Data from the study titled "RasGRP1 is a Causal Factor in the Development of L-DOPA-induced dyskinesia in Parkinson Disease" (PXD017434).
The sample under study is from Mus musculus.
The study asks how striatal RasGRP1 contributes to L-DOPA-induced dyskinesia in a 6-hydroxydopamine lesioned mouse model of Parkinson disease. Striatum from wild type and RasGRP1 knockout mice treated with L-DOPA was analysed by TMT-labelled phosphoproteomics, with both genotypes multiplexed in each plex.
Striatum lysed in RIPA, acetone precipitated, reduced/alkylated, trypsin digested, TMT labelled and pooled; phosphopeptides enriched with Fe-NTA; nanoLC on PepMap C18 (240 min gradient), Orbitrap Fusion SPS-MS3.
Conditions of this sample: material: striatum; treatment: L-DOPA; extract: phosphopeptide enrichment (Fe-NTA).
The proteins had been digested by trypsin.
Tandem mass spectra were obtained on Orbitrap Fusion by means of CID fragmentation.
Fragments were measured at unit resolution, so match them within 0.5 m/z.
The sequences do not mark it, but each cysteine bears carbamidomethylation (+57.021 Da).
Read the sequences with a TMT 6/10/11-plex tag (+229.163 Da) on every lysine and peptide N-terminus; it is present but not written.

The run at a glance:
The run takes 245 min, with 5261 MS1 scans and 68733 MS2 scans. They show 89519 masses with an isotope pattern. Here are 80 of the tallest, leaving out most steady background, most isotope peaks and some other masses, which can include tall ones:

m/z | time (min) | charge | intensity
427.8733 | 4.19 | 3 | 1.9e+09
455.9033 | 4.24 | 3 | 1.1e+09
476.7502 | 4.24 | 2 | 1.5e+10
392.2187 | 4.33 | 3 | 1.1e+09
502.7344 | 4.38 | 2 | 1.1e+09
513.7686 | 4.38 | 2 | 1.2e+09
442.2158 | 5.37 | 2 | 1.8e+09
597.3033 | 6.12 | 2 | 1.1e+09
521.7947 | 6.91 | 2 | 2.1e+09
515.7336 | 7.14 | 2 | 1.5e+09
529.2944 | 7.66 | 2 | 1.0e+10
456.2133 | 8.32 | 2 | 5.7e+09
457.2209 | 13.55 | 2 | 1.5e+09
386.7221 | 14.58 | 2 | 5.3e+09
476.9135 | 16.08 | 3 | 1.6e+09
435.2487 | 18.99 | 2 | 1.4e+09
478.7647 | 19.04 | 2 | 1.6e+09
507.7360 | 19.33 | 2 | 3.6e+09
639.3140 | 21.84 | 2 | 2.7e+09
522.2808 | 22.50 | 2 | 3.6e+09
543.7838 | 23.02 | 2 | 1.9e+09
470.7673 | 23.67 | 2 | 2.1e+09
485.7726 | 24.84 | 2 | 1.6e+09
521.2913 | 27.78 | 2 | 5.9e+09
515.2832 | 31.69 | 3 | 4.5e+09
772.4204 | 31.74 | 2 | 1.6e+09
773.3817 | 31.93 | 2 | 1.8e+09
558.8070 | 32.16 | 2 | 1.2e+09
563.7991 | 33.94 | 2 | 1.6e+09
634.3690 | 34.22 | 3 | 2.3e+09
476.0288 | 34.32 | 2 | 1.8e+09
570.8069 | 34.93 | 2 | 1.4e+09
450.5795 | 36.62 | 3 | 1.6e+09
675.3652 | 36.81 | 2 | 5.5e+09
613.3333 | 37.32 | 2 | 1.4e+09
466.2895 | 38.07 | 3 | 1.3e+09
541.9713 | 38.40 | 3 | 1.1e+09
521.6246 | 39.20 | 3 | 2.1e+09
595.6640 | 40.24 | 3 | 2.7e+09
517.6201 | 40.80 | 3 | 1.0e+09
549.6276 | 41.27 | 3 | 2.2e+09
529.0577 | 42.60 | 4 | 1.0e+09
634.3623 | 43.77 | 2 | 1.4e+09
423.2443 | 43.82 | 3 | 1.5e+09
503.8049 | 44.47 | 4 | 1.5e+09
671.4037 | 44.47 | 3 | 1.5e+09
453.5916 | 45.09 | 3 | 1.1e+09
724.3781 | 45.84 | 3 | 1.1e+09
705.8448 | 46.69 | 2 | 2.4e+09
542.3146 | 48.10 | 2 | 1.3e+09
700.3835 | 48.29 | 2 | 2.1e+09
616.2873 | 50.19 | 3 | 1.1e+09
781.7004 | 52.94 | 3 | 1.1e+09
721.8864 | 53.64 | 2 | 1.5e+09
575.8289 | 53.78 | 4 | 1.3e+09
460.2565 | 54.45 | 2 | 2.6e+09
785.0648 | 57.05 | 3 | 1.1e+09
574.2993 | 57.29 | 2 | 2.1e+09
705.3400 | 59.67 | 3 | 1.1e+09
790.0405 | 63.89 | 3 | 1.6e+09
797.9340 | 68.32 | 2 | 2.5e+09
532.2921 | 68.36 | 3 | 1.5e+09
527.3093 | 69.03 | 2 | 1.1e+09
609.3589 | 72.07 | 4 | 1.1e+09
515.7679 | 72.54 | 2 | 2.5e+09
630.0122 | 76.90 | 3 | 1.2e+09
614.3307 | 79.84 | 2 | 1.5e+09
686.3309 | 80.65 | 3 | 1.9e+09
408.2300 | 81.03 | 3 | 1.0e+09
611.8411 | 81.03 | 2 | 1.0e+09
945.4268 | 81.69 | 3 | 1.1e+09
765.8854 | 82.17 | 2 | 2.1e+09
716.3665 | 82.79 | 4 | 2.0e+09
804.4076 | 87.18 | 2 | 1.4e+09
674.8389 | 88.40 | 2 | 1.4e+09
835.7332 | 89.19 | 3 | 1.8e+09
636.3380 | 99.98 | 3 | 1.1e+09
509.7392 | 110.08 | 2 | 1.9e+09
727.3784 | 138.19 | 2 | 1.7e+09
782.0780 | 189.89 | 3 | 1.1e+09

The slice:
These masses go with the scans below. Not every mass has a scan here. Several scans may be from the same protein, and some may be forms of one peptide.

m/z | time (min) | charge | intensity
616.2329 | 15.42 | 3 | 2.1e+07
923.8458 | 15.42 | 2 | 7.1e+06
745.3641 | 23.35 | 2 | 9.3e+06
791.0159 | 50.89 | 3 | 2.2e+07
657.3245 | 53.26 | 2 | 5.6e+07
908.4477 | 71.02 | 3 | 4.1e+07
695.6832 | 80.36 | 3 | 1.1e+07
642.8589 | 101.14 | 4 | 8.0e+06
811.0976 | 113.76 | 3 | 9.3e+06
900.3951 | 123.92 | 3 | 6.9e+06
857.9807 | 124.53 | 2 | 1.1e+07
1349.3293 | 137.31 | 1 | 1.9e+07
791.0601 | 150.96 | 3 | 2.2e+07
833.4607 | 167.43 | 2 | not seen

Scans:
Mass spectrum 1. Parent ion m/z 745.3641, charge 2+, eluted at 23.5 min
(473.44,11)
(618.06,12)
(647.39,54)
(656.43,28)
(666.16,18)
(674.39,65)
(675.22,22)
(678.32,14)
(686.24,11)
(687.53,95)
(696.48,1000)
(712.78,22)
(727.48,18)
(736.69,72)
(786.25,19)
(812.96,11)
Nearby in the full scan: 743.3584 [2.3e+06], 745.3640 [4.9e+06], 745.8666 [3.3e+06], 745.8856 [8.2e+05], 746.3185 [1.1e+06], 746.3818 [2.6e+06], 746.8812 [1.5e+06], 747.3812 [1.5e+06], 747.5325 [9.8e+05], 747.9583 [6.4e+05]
Fragment ions:
647.39,a4
696.48,prec-H3PO4 2+
Proposed sequence: TTSRES(+79.97)SLSGR
Certainty: outside chance
Also possible: TTSRESSLS(+79.97)GR, outside chance; TTSRESS(+79.97)LSGR, outside chance
These differ only in where the modification sits.

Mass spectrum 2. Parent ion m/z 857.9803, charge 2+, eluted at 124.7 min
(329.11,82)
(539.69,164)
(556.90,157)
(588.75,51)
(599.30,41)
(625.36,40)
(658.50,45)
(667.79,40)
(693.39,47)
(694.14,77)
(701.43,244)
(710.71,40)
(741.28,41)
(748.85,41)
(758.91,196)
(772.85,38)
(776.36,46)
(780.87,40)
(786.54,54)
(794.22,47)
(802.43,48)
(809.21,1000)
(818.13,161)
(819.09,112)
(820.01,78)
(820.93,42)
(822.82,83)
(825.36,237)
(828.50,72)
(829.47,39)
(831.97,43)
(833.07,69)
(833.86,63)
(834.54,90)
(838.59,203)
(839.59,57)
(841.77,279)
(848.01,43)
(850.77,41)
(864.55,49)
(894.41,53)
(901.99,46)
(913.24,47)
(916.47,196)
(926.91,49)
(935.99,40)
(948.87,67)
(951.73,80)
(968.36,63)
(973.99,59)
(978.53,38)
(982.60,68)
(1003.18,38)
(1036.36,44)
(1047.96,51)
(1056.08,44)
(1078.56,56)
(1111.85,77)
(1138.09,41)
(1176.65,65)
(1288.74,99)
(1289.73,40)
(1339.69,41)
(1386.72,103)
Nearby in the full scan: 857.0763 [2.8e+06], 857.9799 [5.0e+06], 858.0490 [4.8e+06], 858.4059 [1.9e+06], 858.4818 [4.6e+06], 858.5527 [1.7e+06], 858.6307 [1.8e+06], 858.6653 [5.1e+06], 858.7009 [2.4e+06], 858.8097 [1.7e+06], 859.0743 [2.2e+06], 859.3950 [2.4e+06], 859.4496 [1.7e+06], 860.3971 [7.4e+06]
Fragment ions:
701.43,y4
1176.65,y9
1386.72,y11 +PL
329.11,b1 +V
693.39,b5
1339.69,b11
1078.56,y9-H3PO4
1288.74,y11-H3PO4
916.47,b8-H3PO4
539.69,b3 or y9-H3PO4 2+
809.21,prec-H3PO4 2+
Proposed sequence: VPLPGPGS(+79.97)PEVK
Certainty: secure

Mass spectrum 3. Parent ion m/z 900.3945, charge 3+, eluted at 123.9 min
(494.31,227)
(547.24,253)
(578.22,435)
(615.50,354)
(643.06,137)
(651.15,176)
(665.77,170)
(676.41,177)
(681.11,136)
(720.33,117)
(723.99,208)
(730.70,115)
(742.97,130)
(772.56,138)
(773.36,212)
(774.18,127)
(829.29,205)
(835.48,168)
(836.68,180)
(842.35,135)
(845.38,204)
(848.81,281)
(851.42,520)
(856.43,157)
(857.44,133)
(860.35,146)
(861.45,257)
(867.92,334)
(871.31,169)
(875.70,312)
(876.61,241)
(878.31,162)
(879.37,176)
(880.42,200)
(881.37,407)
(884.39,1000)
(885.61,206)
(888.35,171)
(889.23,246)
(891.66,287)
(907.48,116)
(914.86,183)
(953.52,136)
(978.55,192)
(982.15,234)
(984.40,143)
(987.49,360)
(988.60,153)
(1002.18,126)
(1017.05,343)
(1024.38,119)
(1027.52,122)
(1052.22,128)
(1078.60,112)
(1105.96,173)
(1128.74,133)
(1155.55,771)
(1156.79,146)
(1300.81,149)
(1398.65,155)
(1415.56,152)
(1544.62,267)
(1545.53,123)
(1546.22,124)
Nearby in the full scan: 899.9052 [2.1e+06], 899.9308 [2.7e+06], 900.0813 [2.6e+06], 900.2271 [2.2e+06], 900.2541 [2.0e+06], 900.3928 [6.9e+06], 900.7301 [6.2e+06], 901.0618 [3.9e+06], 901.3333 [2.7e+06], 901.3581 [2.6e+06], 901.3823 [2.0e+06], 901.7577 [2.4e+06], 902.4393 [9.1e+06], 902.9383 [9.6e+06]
Fragment ions:
547.24,y5
676.41,y6 +E
987.49,y9 +PDV
494.31,y9 2+
1155.55,y11 +PA
578.22,y11 2+
643.06,y12 2+ +E
773.36,b5
615.50,b10 2+
1415.56,b12 +AD
1544.62,b13 +E
984.40,b8-H2O
723.99,b13-H3PO4 2+
772.56,b14-H3PO4 2+
856.43,b16-H3PO4 2+
867.92,prec-H3PO4 3+
774.18,b5 isotope
988.60,y9 isotope
1545.53,b13 isotope
Proposed sequence: SSS(+79.97)AMASANLADEPAPDVEAEDGR
Certainty: uncertain
Also possible: SS(+79.97)SAMASANLADEPAPDVEAEDGR, outside chance; S(+79.97)SSAMASANLADEPAPDVEAEDGR, outside chance
These differ only in where the modification sits.

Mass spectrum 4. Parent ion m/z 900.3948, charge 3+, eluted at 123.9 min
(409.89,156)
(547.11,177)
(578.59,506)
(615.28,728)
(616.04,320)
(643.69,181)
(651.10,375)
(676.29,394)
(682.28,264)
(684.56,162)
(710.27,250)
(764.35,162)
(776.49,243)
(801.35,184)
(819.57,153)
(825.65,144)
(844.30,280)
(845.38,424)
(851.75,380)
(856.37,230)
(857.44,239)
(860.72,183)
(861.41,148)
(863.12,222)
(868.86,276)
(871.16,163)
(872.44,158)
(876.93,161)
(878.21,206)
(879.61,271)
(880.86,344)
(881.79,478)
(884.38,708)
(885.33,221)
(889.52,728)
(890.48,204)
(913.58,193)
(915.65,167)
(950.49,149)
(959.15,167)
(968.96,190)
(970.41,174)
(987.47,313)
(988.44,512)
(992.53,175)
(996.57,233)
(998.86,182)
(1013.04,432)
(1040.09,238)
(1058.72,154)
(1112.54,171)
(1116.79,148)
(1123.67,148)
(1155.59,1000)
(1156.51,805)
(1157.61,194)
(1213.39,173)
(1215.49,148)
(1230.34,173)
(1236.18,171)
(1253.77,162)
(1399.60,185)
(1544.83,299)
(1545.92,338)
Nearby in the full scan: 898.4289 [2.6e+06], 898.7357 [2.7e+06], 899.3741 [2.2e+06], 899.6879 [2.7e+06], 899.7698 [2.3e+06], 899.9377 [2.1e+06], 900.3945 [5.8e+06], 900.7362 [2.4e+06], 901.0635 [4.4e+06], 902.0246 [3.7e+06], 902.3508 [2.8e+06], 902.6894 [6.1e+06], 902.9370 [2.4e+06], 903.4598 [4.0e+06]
Fragment ions:
676.29,y6
987.47,y9 +PDV
1155.59,y11 +PA
578.59,y11 2+
1399.60,y13 +DE
844.30,b6
615.28,b10 2+
1112.54,b20 2+
872.44,y8-H2O
970.41,y9-NH3
1156.51,y11 isotope
Proposed sequence: SSS(+79.97)AMASANLADEPAPDVEAEDGR
Certainty: outside chance
Also possible: SS(+79.97)SAMASANLADEPAPDVEAEDGR, outside chance; SSSAMAS(+79.97)ANLADEPAPDVEAEDGR, outside chance; S(+79.97)SSAMASANLADEPAPDVEAEDGR, outside chance
These differ only in where the modification sits.

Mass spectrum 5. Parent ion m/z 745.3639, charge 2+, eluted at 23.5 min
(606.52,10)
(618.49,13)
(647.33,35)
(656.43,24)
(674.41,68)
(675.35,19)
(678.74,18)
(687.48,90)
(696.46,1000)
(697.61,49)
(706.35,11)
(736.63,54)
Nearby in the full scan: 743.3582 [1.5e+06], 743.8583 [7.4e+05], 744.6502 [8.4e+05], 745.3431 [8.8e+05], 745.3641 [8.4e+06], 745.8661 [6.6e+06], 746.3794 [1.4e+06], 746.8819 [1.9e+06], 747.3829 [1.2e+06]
Fragment ions:
647.33,a4
696.46,prec-H3PO4 2+
Proposed sequence: TTSRES(+79.97)SLSGR
Certainty: outside chance
Also possible: TTSRESS(+79.97)LSGR, outside chance; TTSRESSLS(+79.97)GR, outside chance; TTS(+79.97)RESSLSGR, outside chance
These differ only in where the modification sits.

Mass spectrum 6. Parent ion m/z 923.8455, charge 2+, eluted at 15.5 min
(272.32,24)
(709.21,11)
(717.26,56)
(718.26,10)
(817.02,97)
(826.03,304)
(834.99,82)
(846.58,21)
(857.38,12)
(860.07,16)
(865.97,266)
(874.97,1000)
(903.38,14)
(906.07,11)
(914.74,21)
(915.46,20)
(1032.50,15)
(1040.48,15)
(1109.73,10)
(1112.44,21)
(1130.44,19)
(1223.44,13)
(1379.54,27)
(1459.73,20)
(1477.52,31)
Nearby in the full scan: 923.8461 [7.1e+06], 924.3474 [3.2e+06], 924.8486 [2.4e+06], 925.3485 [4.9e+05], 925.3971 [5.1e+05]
Fragment ions:
272.32,y2 +PR
717.26,b4
1040.48,b7 +EGH
709.21,y6-H3PO4
1032.50,y9-H3PO4
1112.44,y9-H2O
1223.44,b9-H3PO4
1477.52,b11-H3PO4
874.97,prec-H3PO4 2+
914.74,prec-H2O 2+
718.26,b4 isotope
Proposed sequence: NEEDEGHS(+79.97)NSS(+79.97)PR
Certainty: favoured
Also possible: NEEDEGHSNS(+79.97)S(+79.97)PR, outside chance; NEEDEGHS(+79.97)NS(+79.97)SPR, outside chance
These differ only in where the modification sits.

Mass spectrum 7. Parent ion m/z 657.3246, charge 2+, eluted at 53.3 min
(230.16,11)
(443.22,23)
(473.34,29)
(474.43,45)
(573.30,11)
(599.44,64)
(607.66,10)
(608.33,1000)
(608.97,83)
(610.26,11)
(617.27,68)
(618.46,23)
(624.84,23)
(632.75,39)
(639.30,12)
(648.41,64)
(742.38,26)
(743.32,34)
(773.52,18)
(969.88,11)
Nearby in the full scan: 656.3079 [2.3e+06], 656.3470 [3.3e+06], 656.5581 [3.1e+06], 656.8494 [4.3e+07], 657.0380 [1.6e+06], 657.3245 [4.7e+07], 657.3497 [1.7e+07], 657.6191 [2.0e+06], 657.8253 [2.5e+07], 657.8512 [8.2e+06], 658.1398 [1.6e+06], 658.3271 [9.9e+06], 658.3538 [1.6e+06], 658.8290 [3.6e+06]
Fragment ions:
443.22,b3-H3PO4
608.33,prec-H3PO4 2+
648.41,prec-H2O 2+
Proposed sequence: SGS(+79.97)LSNVAGGR
Certainty: uncertain
Also possible: S(+79.97)GSLSNVAGGR, uncertain
These differ only in where the modification sits.

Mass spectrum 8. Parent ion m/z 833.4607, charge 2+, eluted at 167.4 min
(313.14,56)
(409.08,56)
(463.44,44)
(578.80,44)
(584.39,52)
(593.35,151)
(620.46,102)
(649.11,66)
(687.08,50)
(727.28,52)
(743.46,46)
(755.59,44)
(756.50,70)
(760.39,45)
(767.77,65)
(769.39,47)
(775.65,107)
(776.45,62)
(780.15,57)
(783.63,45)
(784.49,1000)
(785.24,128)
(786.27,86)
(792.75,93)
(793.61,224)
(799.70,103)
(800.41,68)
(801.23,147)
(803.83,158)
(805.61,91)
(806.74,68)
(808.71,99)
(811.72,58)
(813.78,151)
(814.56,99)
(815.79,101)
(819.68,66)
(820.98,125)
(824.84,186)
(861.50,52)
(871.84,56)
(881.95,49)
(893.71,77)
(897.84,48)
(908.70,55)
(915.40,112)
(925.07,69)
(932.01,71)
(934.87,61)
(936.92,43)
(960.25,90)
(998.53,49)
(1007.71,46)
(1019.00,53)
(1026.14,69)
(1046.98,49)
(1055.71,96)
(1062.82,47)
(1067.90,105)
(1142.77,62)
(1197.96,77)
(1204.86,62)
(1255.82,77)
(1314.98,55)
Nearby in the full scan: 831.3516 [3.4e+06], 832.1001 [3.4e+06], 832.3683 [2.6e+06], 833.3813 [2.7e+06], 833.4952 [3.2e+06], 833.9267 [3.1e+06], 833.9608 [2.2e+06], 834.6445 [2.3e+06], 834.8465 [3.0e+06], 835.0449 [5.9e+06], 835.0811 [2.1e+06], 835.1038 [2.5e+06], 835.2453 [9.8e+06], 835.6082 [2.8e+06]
Fragment ions:
998.53,y10
1055.71,y11 +G
1142.77,y12 +S
1255.82,y13 +L
593.35,b3-H2O
784.49,prec-H3PO4 2+
Proposed sequence: T(+79.97)LSGPVTGLLATAR
Certainty: probable

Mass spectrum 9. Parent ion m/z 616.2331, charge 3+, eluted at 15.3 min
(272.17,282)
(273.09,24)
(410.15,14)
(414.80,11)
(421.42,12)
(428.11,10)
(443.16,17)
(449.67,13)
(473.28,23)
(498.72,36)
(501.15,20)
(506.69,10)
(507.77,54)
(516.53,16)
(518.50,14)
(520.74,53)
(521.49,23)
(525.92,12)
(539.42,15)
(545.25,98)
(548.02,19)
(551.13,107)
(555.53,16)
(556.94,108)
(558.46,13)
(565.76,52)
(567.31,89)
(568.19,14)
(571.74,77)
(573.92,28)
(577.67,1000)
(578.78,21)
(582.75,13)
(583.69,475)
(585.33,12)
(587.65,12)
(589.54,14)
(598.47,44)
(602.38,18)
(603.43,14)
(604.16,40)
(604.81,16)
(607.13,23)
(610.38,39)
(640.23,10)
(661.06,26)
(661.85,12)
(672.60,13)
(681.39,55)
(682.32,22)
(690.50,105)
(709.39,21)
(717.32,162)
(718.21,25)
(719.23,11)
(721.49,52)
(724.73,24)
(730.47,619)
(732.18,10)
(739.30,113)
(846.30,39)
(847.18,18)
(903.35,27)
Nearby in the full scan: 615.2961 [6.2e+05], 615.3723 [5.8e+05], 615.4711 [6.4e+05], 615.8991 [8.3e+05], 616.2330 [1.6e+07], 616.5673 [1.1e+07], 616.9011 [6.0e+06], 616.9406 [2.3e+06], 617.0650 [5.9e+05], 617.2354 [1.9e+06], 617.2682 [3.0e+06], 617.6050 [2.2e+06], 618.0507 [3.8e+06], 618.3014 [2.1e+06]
Fragment ions:
272.17,y2 +PR
565.76,y9 2+
473.28,b2 +NE
717.32,b4 +ED
520.74,b7 2+ +EGH
604.16,b8 2+ +S(+79.97)
709.39,y6-H3PO4
556.94,y9-H2O 2+
739.30,b11-H3PO4 2+
583.69,prec-H3PO4 3+
610.38,prec-H2O 3+
718.21,b4 isotope
Proposed sequence: NEEDEGHS(+79.97)NSS(+79.97)PR
Certainty: probable

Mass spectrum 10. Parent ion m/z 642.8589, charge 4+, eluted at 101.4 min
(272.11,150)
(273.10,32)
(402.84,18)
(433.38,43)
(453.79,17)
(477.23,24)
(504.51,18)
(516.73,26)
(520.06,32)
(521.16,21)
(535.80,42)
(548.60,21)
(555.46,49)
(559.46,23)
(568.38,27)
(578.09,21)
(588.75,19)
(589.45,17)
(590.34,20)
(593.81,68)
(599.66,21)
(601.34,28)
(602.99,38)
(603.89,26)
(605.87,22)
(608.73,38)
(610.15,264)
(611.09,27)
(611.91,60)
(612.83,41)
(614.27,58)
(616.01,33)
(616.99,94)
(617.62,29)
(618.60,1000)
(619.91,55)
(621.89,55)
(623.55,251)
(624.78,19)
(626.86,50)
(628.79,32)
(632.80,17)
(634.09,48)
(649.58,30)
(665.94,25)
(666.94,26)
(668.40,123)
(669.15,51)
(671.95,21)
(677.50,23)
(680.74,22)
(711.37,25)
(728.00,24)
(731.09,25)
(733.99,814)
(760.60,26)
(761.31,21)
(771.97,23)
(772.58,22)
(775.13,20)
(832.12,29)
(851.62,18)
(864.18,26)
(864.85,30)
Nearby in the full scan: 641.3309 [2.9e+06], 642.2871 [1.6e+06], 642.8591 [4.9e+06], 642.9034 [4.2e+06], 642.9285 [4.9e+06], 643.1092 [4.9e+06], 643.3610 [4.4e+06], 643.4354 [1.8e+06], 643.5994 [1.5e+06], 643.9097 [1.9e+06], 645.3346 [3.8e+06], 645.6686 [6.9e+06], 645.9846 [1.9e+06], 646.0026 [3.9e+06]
Fragment ions:
272.11,y2 +PR
616.99,y10 2+
733.99,b16-H3PO4 3+
668.40,b8 2+ or b2-H2O
618.60,prec-H3PO4 4+
Proposed sequence: VKPTPQLLPPTDRPMS(+79.97)PR
Certainty: probable

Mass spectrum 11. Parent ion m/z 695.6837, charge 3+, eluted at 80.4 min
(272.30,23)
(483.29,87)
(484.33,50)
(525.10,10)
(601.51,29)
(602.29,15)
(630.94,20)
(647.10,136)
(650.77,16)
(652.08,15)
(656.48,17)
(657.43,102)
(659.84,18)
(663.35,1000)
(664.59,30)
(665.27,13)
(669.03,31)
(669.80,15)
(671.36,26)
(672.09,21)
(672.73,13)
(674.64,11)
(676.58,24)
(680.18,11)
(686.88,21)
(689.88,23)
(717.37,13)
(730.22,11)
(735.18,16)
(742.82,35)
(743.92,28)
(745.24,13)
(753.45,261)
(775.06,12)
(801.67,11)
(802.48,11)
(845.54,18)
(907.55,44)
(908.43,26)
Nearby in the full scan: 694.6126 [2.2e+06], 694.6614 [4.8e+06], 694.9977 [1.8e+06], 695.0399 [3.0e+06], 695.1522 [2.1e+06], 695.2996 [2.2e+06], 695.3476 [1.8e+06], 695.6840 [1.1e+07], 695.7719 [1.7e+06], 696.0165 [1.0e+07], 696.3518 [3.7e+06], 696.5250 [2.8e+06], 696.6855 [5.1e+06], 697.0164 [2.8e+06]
Fragment ions: -
Proposed sequence: unassigned

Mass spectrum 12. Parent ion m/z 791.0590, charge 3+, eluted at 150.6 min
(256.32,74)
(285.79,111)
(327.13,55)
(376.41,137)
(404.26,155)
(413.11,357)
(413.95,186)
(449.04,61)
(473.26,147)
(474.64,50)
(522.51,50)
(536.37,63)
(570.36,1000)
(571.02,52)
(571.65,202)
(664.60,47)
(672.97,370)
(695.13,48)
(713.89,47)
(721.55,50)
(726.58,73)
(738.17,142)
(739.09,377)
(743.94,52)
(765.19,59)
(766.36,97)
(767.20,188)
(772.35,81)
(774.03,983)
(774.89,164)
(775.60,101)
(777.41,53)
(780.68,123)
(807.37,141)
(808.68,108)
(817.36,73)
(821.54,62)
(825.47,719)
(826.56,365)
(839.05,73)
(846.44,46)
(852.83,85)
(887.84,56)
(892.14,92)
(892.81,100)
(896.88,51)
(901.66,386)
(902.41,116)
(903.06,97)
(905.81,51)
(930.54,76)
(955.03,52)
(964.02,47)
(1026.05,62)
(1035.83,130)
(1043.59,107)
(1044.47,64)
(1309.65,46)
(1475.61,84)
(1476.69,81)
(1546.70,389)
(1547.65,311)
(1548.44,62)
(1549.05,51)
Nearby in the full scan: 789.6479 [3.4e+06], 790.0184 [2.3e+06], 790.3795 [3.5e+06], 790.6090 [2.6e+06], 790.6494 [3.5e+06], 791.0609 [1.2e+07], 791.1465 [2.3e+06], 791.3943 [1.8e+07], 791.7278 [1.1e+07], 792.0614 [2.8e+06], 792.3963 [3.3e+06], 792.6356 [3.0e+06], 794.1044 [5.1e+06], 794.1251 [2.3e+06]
Fragment ions:
376.41,y1 +K
473.26,y2 +P
570.36,y3 +P
285.79,y3 2+
825.47,y6 +PGT
413.11,y6 2+
449.04,y7 2+ +A
721.55,y12 2+
964.02,y15 2+ +EY(+79.97)L
817.36,b4
930.54,b5 +L
1043.59,b6 +L
672.97,b9 2+ +DEG
1475.61,b10 +M
738.17,b10 2+
1546.70,b11 +A
774.03,b11 2+
901.66,b14 2+ +PGT
807.37,y6-H2O
955.03,y15-H2O 2+
892.81,b14-H2O 2+ or b14-NH3 2+
826.56,y6 isotope
1044.47,b6 isotope
1476.69,b10 isotope
1547.65,b11 isotope
Proposed sequence: SQEY(+79.97)LLDEGMAPGTPPK
Certainty: secure

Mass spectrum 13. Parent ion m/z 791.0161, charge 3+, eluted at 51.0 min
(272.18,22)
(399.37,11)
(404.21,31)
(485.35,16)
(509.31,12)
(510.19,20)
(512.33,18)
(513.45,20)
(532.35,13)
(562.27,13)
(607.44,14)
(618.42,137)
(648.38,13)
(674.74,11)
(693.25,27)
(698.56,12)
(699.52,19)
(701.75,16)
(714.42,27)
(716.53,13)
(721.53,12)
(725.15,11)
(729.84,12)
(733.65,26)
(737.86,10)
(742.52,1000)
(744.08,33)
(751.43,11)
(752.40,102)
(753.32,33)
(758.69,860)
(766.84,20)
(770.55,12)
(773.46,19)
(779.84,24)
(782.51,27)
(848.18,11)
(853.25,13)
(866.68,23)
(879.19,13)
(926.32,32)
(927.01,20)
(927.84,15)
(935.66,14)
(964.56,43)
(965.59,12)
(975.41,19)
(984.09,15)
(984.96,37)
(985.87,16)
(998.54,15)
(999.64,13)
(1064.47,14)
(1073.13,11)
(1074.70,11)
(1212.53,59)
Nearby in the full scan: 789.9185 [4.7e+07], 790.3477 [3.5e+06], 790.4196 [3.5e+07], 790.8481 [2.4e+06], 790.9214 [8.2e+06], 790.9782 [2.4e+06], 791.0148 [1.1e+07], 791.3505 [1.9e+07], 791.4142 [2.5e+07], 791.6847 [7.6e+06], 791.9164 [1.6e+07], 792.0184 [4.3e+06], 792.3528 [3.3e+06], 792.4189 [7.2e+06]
Fragment ions:
404.21,y4
926.32,y8
618.42,b14 3+
1212.53,y10-H2O
714.42,b11-H2O 2+
758.69,prec-H3PO4 3+
Proposed sequence: RGSGEPAEQS(+79.97)HFMEDGTAR
Certainty: favoured
Also possible: RGS(+79.97)GEPAEQSHFMEDGTAR, outside chance
These differ only in where the modification sits.

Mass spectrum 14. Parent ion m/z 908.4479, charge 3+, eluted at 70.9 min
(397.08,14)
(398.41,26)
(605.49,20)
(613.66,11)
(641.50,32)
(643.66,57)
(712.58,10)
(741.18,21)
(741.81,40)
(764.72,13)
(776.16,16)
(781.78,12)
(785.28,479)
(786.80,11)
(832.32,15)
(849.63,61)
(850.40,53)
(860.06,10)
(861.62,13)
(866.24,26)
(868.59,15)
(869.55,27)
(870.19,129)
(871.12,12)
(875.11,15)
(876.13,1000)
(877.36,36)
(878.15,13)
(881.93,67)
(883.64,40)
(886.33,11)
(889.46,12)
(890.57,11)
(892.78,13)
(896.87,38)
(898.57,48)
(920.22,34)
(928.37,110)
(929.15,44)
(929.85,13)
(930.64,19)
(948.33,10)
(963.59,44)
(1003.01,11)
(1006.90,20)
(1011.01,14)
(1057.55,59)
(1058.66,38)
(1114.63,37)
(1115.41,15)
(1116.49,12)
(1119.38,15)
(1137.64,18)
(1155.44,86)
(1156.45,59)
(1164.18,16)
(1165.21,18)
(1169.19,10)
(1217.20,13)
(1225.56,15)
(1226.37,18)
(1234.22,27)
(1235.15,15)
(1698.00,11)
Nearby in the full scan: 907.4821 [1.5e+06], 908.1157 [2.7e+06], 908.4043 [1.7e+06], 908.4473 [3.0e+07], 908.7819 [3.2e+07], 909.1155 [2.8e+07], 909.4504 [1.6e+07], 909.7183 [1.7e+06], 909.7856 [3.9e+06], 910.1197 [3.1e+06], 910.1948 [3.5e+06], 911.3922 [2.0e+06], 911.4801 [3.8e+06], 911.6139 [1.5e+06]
Fragment ions:
605.49,y7
928.37,y10 +PPE
643.66,y11 2+ +K
741.81,y13 2+ +PV
785.28,y14 2+ +S
1006.90,y19 2+
1114.63,y21 2+ +SE
1155.44,b9
398.41,b2-H3PO4
1057.55,b9-H3PO4
1698.00,b13-H3PO4
849.63,b13-H3PO4 2+
876.13,prec-H3PO4 3+
1058.66,b9-H3PO4 isotope
1156.45,b9 isotope
Proposed sequence: S(+79.97)VSESSPGDSPVKPPEGSSGAAR
Certainty: favoured
Also possible: SVSESS(+79.97)PGDSPVKPPEGSSGAAR, outside chance; SVS(+79.97)ESSPGDSPVKPPEGSSGAAR, outside chance
These differ only in where the modification sits.

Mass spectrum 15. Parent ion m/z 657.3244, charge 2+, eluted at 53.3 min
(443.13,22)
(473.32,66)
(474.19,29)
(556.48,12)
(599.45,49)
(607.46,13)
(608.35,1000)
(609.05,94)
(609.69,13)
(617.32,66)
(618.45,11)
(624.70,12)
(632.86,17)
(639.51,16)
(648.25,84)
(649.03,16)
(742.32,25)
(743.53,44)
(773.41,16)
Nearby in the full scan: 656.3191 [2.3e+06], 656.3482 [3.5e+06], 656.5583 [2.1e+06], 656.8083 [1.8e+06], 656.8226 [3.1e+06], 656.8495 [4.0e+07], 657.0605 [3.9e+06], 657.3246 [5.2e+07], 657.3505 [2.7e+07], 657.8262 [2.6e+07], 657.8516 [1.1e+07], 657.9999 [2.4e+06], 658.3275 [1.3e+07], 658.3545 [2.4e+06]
Fragment ions:
443.13,b3-H3PO4
608.35,prec-H3PO4 2+
648.25,prec-H2O 2+
Proposed sequence: SGS(+79.97)LSNVAGGR
Certainty: outside chance
Also possible: S(+79.97)GSLSNVAGGR, outside chance
These differ only in where the modification sits.

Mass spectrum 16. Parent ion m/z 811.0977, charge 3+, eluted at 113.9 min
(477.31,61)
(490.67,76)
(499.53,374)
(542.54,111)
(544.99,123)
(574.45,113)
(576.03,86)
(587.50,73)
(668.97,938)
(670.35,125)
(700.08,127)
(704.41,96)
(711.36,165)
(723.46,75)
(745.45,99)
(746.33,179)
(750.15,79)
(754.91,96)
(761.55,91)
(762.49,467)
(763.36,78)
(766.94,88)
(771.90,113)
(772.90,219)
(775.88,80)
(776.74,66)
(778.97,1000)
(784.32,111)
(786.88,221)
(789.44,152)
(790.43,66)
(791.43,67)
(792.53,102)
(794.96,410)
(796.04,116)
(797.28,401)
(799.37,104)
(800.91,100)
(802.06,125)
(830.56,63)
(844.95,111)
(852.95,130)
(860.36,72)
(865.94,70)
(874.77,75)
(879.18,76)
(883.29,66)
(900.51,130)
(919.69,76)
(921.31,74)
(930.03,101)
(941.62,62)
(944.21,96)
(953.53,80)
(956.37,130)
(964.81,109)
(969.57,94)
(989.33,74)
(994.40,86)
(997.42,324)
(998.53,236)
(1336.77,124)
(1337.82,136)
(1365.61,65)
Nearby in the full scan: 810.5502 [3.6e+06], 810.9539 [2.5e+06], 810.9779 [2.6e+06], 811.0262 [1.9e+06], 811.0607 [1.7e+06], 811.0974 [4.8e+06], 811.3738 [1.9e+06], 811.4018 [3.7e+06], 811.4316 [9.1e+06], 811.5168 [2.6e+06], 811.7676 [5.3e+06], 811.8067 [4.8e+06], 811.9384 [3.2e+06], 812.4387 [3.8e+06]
Fragment ions:
477.31,y2 +TK
574.45,y3 +P
900.51,y6 +PQT
997.42,y7 +P
499.53,y7 2+
775.88,y11 2+
879.18,b14 2+
802.06,y12-H2O 2+
544.99,b9-H3PO4 2+
1336.77,b11-H3PO4
668.97,b11-H3PO4 2+
998.53,y7 isotope
Proposed sequence: QVLPSGAS(+79.97)HFTPPQTPTK
Certainty: uncertain
Also possible: QVLPSGASHFT(+79.97)PPQTPTK, outside chance; QVLPS(+79.97)GASHFTPPQTPTK, outside chance
These differ only in where the modification sits.

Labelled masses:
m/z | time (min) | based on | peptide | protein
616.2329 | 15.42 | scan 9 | NEEDEGHS(+79.97)NSS(+79.97)PR | Hnrnpd
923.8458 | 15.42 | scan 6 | NEEDEGHS(+79.97)NSS(+79.97)PR (site uncertain) | Hnrnpd
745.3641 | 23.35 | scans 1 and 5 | TTSRES(+79.97)SLSGR (only a guess) | Caskin1, if the peptide is right
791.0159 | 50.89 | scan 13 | RGSGEPAEQS(+79.97)HFMEDGTAR (site uncertain) | Caskin1
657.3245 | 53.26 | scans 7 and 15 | SGS(+79.97)LSNVAGGR (site uncertain) | Caskin1
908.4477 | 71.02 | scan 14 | S(+79.97)VSESSPGDSPVKPPEGSSGAAR (site uncertain) | Caskin1
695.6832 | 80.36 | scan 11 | not assigned | -
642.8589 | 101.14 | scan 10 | VKPTPQLLPPTDRPMS(+79.97)PR | Caskin1
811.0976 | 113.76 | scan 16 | QVLPSGAS(+79.97)HFTPPQTPTK (site uncertain) | Caskin1
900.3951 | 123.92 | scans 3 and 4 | SSS(+79.97)AMASANLADEPAPDVEAEDGR (site uncertain) | Caskin1
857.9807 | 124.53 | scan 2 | VPLPGPGS(+79.97)PEVK | Caskin1
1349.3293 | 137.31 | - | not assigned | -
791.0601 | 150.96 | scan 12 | SQEY(+79.97)LLDEGMAPGTPPK | Caskin1
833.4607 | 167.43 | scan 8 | T(+79.97)LSGPVTGLLATAR | Caskin1

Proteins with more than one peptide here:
- Scans 2, 3, 4, 7, 8, 10, 12, 13, 14 and 16: 9 peptides of Caskin-1 (Caskin1, Q6P9K8). These scans cover residues 388-398, 423-445, 728-744, 769-786, 806-823, 955-978, 1067-1099 and 1252-1263 of its 1431 residues. Scans 1, 5 and 15 may belong here too.